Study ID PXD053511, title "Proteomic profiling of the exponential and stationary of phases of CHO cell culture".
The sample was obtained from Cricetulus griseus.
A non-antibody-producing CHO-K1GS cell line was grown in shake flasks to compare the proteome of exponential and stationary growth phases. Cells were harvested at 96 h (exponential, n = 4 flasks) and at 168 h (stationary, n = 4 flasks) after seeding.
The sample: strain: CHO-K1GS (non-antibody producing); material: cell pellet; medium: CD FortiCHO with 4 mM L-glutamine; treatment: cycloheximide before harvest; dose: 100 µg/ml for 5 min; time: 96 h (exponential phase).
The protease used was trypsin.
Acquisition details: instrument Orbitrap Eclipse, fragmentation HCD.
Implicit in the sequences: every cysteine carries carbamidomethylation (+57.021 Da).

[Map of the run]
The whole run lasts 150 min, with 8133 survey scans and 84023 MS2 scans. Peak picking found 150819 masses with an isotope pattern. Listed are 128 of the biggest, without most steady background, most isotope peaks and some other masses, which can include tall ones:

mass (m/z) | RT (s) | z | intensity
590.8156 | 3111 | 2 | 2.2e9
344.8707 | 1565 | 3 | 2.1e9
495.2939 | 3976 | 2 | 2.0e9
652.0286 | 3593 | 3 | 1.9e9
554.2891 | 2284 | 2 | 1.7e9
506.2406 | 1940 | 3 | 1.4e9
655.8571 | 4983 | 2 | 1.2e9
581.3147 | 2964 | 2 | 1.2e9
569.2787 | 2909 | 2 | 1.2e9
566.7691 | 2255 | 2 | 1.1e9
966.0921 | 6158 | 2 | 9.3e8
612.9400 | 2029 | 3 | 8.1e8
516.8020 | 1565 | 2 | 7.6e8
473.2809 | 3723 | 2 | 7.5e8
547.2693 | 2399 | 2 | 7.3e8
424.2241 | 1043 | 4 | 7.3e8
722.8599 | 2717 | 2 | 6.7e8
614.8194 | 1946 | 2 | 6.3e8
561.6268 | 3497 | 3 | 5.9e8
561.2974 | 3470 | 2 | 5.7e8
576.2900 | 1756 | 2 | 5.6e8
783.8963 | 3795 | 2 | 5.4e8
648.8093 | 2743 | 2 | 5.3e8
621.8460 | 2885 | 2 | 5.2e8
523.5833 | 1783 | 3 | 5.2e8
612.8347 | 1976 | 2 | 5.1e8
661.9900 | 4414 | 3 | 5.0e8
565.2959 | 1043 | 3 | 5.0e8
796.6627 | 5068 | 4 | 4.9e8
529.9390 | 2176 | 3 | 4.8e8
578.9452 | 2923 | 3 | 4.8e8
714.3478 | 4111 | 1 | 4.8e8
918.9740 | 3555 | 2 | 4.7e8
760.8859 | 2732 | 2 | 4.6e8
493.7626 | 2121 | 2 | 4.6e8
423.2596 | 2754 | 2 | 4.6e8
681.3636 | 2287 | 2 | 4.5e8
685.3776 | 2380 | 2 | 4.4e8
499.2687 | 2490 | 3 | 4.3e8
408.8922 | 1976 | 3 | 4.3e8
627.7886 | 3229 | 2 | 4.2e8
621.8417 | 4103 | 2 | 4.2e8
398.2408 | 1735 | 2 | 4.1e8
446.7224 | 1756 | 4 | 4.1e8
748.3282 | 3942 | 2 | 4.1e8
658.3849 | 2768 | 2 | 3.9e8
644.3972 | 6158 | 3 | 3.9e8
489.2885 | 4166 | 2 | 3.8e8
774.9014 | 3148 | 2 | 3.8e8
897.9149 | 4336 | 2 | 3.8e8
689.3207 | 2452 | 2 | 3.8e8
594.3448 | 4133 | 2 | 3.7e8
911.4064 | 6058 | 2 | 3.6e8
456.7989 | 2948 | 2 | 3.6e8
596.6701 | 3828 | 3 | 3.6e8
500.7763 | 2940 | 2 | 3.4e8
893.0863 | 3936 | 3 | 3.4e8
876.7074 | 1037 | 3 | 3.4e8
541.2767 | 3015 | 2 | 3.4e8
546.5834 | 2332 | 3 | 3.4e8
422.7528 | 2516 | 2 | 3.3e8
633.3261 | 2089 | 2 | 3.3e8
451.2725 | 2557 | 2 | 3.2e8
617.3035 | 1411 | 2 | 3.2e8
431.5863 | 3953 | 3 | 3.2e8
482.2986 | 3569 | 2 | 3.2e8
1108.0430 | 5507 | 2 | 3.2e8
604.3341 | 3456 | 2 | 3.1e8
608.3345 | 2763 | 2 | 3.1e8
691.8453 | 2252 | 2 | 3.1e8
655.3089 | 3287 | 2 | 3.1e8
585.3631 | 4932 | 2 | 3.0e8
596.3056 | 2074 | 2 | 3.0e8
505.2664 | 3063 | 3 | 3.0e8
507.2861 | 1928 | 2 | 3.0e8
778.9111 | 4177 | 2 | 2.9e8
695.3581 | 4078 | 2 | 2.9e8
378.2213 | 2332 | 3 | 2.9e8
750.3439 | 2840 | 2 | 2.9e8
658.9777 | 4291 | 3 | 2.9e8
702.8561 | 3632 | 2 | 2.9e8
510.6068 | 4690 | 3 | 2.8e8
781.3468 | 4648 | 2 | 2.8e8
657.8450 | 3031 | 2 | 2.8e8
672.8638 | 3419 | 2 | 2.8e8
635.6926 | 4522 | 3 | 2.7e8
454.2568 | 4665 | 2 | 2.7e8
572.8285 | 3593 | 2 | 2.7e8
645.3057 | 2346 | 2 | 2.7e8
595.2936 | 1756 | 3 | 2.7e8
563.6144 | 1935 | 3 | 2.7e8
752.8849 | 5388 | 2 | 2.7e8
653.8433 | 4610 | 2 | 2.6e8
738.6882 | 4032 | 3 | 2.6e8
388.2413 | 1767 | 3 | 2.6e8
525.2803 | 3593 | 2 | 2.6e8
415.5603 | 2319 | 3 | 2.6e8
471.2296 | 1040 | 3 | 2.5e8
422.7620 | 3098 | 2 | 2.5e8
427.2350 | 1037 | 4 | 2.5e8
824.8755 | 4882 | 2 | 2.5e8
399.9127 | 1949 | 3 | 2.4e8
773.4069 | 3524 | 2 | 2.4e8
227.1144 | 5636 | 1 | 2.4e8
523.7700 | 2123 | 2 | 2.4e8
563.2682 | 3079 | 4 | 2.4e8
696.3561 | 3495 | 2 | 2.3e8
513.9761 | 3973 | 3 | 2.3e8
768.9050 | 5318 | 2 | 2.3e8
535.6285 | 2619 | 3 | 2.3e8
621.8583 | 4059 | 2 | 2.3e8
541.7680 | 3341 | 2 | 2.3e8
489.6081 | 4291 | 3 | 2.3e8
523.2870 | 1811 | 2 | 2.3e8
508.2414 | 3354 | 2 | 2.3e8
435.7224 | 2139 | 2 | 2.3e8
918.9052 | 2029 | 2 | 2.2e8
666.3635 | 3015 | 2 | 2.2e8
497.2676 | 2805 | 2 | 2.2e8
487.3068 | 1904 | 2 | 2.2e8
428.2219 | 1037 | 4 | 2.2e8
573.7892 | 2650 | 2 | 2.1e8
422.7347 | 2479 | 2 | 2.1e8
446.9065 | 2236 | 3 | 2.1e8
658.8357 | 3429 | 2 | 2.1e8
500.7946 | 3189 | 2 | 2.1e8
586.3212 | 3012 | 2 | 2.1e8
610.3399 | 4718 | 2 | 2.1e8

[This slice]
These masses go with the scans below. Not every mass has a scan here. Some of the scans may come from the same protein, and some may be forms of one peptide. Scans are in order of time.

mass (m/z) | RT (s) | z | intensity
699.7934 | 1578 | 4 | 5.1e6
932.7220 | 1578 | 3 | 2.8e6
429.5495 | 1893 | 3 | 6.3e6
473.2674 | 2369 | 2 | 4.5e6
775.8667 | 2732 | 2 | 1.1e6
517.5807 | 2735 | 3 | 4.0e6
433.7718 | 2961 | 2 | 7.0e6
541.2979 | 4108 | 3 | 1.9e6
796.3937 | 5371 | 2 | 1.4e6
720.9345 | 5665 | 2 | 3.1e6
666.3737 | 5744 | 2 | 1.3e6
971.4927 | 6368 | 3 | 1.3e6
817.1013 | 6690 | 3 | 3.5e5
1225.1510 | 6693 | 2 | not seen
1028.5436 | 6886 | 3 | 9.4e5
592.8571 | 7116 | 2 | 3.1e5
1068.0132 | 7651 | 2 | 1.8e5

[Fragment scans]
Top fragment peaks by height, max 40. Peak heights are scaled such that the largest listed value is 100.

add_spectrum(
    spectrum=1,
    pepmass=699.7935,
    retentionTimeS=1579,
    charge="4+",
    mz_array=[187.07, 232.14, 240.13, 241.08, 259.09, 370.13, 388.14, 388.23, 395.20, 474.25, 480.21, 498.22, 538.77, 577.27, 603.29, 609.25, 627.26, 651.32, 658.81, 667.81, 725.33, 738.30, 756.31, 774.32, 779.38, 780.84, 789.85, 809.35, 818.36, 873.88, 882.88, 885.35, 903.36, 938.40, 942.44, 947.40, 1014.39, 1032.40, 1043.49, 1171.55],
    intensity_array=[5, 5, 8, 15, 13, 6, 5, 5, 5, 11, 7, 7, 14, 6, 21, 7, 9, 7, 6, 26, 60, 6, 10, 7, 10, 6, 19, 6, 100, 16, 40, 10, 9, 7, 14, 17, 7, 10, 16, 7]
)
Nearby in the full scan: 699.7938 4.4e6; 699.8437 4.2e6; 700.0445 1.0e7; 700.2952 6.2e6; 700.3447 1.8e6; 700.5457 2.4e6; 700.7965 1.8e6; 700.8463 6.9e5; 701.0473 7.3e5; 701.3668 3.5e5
Suggested sequence: EKEEEEEEEGEDEEEGDRETTIR
ID confidence: 99%
Annotated peaks:
internal EG	187.07
b2-H2O	240.13
internal EE-H2O	241.08
internal EE	259.09
internal EEE-H2O	370.13
internal EEE	388.14
y6(2+)	388.23
y8(2+)	474.25
b4-H2O	498.22
y9(2+)	538.77
y10(2+)	603.29
b5-H2O	627.26
y11-H2O(2+)	658.81
y11(2+)	667.81
y12(2+)	725.33
b6-H2O	756.31
b6	774.32
y13-H2O(2+)	780.84
y13(2+)	789.85
y14-H2O(2+)	809.35
y14(2+)	818.36
y15-H2O(2+)	873.88
y15(2+)	882.88
b7-H2O	885.35
b7	903.36
y16-H2O(2+)	938.40
y16(2+)	947.40
b8-H2O	1014.39
b8	1032.40
Probably mixed in: INQTYQQQYGR (2+, m/z 699.84): y2 232.14, y3 395.20, y5 651.32, y6 779.38, y7 942.44, y8 1043.49, y9 1171.55

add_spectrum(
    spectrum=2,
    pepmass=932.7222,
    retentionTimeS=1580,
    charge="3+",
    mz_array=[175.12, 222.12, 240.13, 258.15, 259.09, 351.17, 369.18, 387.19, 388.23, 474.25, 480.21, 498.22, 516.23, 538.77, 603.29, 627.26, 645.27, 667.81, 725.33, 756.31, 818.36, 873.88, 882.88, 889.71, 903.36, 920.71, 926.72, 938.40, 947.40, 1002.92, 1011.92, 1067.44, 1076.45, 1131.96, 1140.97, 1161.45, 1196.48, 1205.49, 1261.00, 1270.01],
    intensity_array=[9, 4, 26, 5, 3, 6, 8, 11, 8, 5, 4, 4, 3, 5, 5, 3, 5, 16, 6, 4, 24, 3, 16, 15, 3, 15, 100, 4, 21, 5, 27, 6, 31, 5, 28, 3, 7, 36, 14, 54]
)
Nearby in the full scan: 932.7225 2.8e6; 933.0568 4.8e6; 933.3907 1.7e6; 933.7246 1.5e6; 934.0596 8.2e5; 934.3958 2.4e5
The same neutral mass as scan 1, at another charge and at about the same time. Recurring here: that scan's y8(2+), y9(2+), y10(2+), y11(2+), y12(2+), y14(2+), y15(2+) and y16(2+).
Suggested sequence: EKEEEEEEEGEDEEEGDRETTIR
ID confidence: 99%
Annotated peaks:
y1	175.12
b2-H2O	240.13
b2	258.15
internal EE	259.09
b3-H2O	369.18
b3	387.19
y6(2+)	388.23
y8(2+)	474.25
b4-H2O	498.22
b4	516.23
y9(2+)	538.77
y10(2+)	603.29
b5-H2O	627.26
b5	645.27
y11(2+)	667.81
y12(2+)	725.33
b6-H2O	756.31
y14(2+)	818.36
y15-H2O(2+)	873.88
y15(2+)	882.88
y22(3+)	889.71
b7	903.36
parent-H2O(3+)	926.72
y16-H2O(2+)	938.40
y16(2+)	947.40
y17-H2O(2+)	1002.92
y17(2+)	1011.92
y18-H2O(2+)	1067.44
y18(2+)	1076.45
y19-H2O(2+)	1131.96
y19(2+)	1140.97
b9	1161.45
y20-H2O(2+)	1196.48
y20(2+)	1205.49
y21-H2O(2+)	1261.00
y21(2+)	1270.01

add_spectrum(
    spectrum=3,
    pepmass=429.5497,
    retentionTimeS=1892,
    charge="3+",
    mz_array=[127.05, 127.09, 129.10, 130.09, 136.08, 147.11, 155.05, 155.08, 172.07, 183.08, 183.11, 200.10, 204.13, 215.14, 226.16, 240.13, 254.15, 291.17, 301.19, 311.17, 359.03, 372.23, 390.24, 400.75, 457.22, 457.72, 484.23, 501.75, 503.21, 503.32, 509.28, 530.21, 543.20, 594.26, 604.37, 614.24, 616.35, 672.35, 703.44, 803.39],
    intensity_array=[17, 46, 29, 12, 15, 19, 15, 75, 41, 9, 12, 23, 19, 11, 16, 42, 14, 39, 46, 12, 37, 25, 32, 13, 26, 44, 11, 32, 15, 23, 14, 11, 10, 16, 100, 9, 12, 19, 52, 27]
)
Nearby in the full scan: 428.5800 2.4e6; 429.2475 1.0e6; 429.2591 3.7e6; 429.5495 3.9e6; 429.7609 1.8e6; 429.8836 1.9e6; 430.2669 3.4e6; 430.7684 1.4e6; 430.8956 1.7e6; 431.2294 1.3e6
Suggested sequence: GNIAQMYHAPGK
ID confidence: 99%
Annotated peaks:
y1-H2O	129.10
y1-NH3	130.09
imm(Y)	136.08
y1	147.11
b2-NH3	155.05
b2	172.07
y2	204.13
y3	301.19
y4	372.23
y8-NH3(2+)	457.72
y9(2+)	501.75
internal MYHA	503.21
y5	509.28
y6	672.35
y7	803.39

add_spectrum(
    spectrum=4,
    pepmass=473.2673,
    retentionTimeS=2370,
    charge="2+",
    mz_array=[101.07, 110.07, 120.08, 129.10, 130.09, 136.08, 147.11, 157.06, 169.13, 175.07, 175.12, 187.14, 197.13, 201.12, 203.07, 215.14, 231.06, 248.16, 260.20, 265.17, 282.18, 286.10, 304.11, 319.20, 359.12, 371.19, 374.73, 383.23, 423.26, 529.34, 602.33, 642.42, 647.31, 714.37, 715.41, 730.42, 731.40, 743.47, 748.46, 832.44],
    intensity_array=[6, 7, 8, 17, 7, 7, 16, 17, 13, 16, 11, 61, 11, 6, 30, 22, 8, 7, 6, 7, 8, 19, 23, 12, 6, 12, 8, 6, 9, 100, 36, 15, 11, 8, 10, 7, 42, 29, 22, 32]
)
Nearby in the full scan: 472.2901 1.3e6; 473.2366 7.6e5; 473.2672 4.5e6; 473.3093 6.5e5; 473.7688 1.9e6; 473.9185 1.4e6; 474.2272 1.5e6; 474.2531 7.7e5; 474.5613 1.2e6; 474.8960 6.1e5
Suggested sequence: SDTLPLATK
ID confidence: 99%
Annotated peaks:
y1-H2O	129.10
y1-NH3	130.09
y1	147.11
a2	175.07
internal TL-CO	187.14
internal TL-H2O	197.13
b2	203.07
internal TL	215.14
y2	248.16
y5(2+)	265.17
internal PLA	282.18
b3-H2O	286.10
b3	304.11
y3	319.20
internal PLAT	383.23
y5	529.34
y6	642.42
y7	743.47

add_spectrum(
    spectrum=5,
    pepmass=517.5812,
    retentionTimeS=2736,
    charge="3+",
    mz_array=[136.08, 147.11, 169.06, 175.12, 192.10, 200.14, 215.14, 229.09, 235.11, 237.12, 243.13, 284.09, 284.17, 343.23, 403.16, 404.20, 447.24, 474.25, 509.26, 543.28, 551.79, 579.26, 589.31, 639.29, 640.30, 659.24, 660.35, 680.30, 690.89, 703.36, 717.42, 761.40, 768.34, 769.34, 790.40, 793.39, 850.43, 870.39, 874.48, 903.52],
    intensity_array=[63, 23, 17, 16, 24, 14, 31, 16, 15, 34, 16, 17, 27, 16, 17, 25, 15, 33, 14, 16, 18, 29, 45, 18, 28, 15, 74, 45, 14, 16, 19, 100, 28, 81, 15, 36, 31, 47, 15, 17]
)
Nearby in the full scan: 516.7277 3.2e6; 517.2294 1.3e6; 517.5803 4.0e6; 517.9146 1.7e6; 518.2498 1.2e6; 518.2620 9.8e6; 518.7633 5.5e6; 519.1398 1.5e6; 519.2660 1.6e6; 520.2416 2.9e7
Suggested sequence: EGDFNNLTAAAYHK
ID confidence: 99%
Annotated peaks:
imm(Y)	136.08
y1	147.11
b2-H2O	169.06
b3-H2O	284.09
y2	284.17
y3	447.24
y10-NH3(2+)	543.28
y10(2+)	551.79
y5	589.31
b6-H2O	659.24
y6	660.35
y7	761.40
y8	874.48

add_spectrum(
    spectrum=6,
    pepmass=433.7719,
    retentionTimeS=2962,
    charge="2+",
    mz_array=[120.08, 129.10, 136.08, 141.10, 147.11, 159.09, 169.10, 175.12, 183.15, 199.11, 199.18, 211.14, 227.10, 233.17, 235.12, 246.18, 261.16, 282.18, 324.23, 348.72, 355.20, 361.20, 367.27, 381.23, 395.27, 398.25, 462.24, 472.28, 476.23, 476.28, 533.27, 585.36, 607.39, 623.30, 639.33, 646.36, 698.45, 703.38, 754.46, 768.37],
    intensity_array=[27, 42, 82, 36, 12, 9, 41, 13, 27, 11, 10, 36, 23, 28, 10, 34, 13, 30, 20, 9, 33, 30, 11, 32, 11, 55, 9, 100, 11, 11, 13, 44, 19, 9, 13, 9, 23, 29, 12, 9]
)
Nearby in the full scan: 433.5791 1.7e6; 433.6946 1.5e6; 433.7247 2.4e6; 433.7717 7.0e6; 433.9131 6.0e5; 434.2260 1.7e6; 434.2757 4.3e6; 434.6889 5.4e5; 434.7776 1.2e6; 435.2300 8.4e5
Suggested sequence: EPLPLAVK
ID confidence: 90%
Annotated peaks:
y1-H2O	129.10
y1	147.11
a2	199.11
b2	227.10
y2	246.18
Probably mixed in: YGLAWEK (2+, m/z 433.73): y3 462.24, y4 533.27, y5 646.36, y6 703.38

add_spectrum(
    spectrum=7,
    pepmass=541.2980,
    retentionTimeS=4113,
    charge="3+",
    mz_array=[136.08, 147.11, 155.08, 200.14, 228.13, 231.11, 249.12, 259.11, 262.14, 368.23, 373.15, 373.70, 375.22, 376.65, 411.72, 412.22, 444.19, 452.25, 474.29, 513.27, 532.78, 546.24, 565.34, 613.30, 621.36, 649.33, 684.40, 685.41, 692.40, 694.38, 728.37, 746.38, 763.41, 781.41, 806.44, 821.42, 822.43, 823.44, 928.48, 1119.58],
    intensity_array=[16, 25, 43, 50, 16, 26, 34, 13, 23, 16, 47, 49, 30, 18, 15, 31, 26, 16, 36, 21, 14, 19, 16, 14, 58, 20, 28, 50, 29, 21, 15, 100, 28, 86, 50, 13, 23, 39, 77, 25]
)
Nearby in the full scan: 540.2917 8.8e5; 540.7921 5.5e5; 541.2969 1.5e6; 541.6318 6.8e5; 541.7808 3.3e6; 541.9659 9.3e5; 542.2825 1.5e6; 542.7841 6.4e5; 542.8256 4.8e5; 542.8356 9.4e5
Suggested sequence: NLFKPYLPTQSWK
ID confidence: 99%
Annotated peaks:
imm(Y)	136.08
y1	147.11
a2	200.14
b2	228.13
y6(2+)	373.70
y5	649.33
y6-H2O	728.37
y6	746.38
b6	763.41
y9	1119.58
Probably mixed in: GPFSEISAFK (2+, m/z 541.78): b2 155.08, y4 452.25, y5 565.34, y6 694.38, y7 781.41, y8 928.48

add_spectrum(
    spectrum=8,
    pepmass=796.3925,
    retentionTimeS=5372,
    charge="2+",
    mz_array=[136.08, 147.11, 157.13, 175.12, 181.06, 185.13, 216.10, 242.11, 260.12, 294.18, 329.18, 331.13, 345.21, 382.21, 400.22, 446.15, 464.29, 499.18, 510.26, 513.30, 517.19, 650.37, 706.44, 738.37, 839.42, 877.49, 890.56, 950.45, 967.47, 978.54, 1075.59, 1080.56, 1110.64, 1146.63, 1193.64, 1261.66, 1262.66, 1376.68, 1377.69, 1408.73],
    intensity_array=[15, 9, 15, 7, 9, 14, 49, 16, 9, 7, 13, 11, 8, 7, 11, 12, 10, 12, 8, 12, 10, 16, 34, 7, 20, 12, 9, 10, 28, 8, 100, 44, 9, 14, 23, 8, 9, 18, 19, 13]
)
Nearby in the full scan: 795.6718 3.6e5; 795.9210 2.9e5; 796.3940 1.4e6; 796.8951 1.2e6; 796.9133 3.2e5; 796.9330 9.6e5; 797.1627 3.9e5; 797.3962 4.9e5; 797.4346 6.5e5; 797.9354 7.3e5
Suggested sequence: SQDDAPTGGIWGFIK
ID confidence: 98%
Annotated peaks:
y1	147.11
b2	216.10
internal TGGI	329.18
b3	331.13
b4	446.15
y4	464.29
b5-H2O	499.18
b5	517.19
y5	650.37
y8	877.49
y9	978.54
y10	1075.59
y11	1146.63
y12	1261.66
y12+i	1262.66
y13	1376.68
y13+i	1377.69

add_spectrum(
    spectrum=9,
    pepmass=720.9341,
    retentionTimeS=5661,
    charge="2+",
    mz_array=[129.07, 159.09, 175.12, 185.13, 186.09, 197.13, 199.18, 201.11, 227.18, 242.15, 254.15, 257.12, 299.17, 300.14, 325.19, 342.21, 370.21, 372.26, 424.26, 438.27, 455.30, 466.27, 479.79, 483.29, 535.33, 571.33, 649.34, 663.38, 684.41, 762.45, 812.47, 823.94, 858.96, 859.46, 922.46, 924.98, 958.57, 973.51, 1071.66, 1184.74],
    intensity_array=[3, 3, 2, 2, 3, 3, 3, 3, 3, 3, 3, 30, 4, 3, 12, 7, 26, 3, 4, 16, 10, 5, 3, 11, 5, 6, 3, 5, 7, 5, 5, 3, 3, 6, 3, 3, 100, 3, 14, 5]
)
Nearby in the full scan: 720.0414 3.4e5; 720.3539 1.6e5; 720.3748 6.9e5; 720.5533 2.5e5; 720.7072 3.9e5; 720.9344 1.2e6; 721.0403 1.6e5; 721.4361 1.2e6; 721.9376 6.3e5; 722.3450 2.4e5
Suggested sequence: AGQLLPVVQFLQK
ID confidence: 99%
Annotated peaks:
b2	129.07
internal GQ	186.09
internal PV	197.13
internal LL-CO	199.18
internal LL	227.18
internal QL	242.15
b3	257.12
internal GQL	299.17
a4	342.21
b4	370.21
internal PVVQ	424.26
a5	455.30
b5-NH3	466.27
y8(2+)	479.79
b5	483.29
y4	535.33
internal PVVQF	571.33
y5	663.38
internal PVVQFL	684.41
y6	762.45
y8	958.57
y9	1071.66
y10	1184.74

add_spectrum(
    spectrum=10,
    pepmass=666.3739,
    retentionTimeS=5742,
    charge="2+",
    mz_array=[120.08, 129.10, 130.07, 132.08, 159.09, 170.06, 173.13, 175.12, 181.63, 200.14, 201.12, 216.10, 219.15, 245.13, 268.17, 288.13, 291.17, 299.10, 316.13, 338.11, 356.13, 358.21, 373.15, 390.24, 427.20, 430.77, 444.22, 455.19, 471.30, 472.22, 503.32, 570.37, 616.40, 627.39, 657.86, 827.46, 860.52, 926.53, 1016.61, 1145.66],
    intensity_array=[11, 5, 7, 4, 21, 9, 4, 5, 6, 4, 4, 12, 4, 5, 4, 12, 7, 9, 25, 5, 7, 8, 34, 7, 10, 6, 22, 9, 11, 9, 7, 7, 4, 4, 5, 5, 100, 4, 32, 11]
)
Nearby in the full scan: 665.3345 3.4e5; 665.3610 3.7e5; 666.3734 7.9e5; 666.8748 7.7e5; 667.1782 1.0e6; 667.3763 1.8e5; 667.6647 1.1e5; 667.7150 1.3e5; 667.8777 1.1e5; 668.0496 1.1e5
Suggested sequence: WEGVPFILVSGK
ID confidence: 99%
Annotated peaks:
imm(F)	120.08
y1-H2O	129.10
imm(W)	159.09
internal PF	245.13
a2	288.13
y3	291.17
b2	316.13
internal PFI	358.21
b3	373.15
y4	390.24
y8(2+)	430.77
a4	444.22
y9-H2O(2+)	471.30
b4	472.22
y5	503.32
internal PFILV	570.37
y6	616.40
parent-NH3(2+)	657.86
y8	860.52
y10	1016.61
y11	1145.66

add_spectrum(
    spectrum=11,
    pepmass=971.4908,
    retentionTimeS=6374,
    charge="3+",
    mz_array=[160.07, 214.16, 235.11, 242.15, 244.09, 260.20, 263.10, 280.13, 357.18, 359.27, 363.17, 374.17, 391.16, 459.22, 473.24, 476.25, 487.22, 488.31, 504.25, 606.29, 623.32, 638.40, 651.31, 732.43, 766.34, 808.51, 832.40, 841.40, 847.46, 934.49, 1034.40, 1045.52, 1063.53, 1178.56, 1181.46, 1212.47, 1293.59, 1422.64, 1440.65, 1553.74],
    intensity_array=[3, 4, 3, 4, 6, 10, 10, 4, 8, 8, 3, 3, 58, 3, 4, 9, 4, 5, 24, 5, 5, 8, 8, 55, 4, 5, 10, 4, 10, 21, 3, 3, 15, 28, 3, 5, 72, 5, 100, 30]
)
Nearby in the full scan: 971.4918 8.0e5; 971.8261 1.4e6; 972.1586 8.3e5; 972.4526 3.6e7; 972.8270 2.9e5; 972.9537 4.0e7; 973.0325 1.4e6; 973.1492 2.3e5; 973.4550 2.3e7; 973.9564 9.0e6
Suggested sequence: MTEFGNLALIDQDAGEENGVAVPLPGVR
ID confidence: 60%
Other possibilities: something unlisted - 40%
Annotated peaks:
y6	638.40
y8	808.51

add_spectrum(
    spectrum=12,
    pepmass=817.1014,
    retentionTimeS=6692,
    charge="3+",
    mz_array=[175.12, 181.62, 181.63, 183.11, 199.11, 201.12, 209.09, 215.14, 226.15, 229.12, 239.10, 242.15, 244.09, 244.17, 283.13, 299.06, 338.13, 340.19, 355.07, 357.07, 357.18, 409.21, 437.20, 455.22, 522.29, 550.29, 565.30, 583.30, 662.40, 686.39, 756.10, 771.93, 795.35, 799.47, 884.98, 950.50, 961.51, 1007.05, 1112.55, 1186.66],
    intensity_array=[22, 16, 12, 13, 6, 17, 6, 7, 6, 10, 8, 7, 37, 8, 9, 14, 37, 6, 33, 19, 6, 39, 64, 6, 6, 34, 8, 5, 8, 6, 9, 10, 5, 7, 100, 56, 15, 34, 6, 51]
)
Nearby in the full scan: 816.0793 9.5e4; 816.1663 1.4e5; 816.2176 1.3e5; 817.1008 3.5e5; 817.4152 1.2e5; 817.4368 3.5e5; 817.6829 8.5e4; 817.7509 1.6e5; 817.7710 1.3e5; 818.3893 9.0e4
Suggested sequence: (-17.03)-QPEVLMPELGSVPKPSDFQVLR
ID confidence: 90%
Annotated peaks:
y1	175.12
internal EV-CO	201.12
b2	209.09
internal PK	226.15
internal EV	229.12
b3	338.13
internal PEL	340.19
a4	409.21
b4	437.20
a5	522.29
b5	550.29
y5	662.40
y14(2+)	771.93
y16(2+)	884.98
y17(2+)	950.50
y8	961.51
y18(2+)	1007.05
y10	1186.66

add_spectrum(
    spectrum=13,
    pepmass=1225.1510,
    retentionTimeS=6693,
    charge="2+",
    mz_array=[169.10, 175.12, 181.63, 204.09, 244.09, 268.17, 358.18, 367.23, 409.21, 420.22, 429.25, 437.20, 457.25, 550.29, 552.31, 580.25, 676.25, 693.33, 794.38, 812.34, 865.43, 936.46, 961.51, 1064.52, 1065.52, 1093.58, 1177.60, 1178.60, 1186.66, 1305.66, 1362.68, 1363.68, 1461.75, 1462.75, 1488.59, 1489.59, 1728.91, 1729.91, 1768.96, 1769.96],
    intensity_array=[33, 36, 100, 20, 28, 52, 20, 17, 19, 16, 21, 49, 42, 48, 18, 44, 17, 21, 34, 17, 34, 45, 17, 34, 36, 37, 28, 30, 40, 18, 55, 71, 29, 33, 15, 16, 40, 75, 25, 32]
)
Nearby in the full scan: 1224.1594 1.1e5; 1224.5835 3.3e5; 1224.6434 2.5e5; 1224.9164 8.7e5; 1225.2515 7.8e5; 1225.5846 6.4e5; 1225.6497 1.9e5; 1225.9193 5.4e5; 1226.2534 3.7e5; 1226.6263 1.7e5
Same neutral mass as scan 12, in a different charge state and at about the same time. Shared peaks include scan 12's b4, b5, y1, y8 and y10.
Suggested sequence: (-17.03)-QPEVLMPELGSVPKPSDFQVLR
ID confidence: 90%
Annotated peaks:
y1	175.12
a4	409.21
b4	437.20
b5	550.29
y8	961.51
y10	1186.66
y16	1768.96
y16+i	1769.96
Probably mixed in: GSQWGCPDNELENPPYVPAVVGGALQAATICASSR (3+, m/z 1224.58): y4 420.22, y5 580.25, b6 676.25, y6 693.33, y7 794.38, y9 936.46, y10 1064.52, y11 1177.60, y13 1305.66, y14 1362.68, y15 1461.75, y18 1728.91

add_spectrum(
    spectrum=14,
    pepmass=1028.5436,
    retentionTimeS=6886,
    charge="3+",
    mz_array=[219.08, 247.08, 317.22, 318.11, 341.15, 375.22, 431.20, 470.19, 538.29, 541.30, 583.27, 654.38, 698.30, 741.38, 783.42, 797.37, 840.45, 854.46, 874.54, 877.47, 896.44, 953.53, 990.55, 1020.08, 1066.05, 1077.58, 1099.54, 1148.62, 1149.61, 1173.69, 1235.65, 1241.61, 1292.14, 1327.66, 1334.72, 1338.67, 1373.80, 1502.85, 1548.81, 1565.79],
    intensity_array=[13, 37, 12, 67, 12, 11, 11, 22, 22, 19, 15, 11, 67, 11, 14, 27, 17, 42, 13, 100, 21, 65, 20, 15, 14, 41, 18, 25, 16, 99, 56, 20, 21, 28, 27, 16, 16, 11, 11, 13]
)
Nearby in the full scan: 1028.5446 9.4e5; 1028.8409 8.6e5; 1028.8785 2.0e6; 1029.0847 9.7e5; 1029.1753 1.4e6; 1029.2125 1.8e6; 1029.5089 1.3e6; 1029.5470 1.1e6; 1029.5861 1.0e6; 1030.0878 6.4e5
Suggested sequence: LAQEVLEAVPQDEIDVVSASLPELYVEK
ID confidence: 99%
Annotated peaks:
internal PQD	341.15
y3	375.22
internal PQDE	470.19
y4	538.29
b5	541.30
internal PQDEI	583.27
b6	654.38
internal PQDEID	698.30
b7	783.42
b8	854.46
y7	877.47
b9	953.53
y8	990.55
y19(2+)	1066.05
y9	1077.58
y10	1148.62
y11	1235.65
y12	1334.72
y14	1548.81
Probably mixed in: QLLAEESLPTTPFSLILGK (2+, m/z 1029.08): y3 317.22, y8 874.54, y11 1173.69, y13 1373.80, y14 1502.85

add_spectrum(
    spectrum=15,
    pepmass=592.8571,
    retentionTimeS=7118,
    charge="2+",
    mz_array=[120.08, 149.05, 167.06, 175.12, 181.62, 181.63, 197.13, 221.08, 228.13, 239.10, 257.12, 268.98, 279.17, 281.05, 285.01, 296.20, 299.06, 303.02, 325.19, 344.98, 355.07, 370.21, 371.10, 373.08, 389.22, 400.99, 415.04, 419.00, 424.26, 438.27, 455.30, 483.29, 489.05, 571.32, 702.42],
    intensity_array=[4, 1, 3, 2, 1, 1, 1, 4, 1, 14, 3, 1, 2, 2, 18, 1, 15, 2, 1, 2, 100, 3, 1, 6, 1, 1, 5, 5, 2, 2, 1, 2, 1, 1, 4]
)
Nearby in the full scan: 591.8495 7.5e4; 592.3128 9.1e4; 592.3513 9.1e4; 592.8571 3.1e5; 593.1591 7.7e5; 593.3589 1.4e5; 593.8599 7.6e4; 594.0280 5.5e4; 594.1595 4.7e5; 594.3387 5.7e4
Relative to scan 9, this peptide measures about 256.15 Da lighter. Shared peaks include that scan's b3, b4 and b5. Shifted by that mass: scan 9's y4 to 279.17 (y2 here), y8 to 702.42 (y6 here).
Suggested sequence: AGQLLPVVQFL
ID confidence: 75%
Other possibilities: something unlisted - 25%
Annotated peaks:
imm(F)	120.08
b3	257.12
y2	279.17
b4	370.21
y3-H2O	389.22
a5	455.30
b5	483.29
y6	702.42

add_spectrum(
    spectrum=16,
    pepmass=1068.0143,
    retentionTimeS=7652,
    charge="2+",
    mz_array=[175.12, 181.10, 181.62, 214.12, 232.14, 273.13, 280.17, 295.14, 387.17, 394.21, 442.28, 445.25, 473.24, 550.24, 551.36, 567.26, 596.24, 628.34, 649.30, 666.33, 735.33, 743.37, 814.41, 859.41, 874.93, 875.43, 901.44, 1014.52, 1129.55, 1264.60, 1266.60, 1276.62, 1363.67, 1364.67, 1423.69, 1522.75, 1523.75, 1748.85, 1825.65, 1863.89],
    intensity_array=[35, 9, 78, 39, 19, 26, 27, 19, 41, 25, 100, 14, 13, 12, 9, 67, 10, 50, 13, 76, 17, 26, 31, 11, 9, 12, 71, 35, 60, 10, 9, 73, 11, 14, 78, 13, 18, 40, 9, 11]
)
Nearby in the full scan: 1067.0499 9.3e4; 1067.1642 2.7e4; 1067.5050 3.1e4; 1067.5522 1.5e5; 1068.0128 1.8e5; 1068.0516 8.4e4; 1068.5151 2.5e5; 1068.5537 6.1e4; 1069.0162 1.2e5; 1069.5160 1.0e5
Suggested sequence: no peptide assigned

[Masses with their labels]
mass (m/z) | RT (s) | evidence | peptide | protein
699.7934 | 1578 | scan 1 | EKEEEEEEEGEDEEEGDRETTIR | Pwp2
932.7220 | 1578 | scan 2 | EKEEEEEEEGEDEEEGDRETTIR | Pwp2
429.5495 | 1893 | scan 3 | GNIAQMYHAPGK | Pwp2
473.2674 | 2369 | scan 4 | SDTLPLATK | Pwp2
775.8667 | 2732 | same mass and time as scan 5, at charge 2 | EGDFNNLTAAAYHK | Pwp2
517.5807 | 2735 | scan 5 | EGDFNNLTAAAYHK | Pwp2
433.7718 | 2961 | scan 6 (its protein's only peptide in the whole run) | EPLPLAVK | Abca3 (rests on one peptide)
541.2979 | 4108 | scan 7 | NLFKPYLPTQSWK | H6pd
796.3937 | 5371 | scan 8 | SQDDAPTGGIWGFIK | Prrc1
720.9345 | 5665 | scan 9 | AGQLLPVVQFLQK | Pwp2
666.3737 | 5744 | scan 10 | WEGVPFILVSGK | H6pd
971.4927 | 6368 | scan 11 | MTEFGNLALIDQDAGEENGVAVPLPGVR (uncertain) | Pwp2, if the peptide is right
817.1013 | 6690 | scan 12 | (-17.03)-QPEVLMPELGSVPKPSDFQVLR | H6pd
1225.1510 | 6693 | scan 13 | (-17.03)-QPEVLMPELGSVPKPSDFQVLR | H6pd
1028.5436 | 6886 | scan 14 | LAQEVLEAVPQDEIDVVSASLPELYVEK | Pwp2
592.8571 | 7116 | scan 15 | AGQLLPVVQFL (uncertain) | Pwp2, if the peptide is right
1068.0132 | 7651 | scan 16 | unassigned | -

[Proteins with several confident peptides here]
- Scans 1, 2, 3, 4, 5, 9 and 14: 6 peptides of Periodic tryptophan protein 2 homolog (Pwp2, A0A8C2QLU6). These scans cover residues 47-55, 116-127, 240-262, 289-302, 778-805 and 842-854 of its 925 residues. Scans 11 and 15 may belong here too.
- Scans 7, 10, 12 and 13: 3 peptides of GDH/6PGL endoplasmic bifunctional protein (H6pd, A0A9J7JB88). These scans cover residues 354-365, 422-434 and 532-553 of its 797 residues.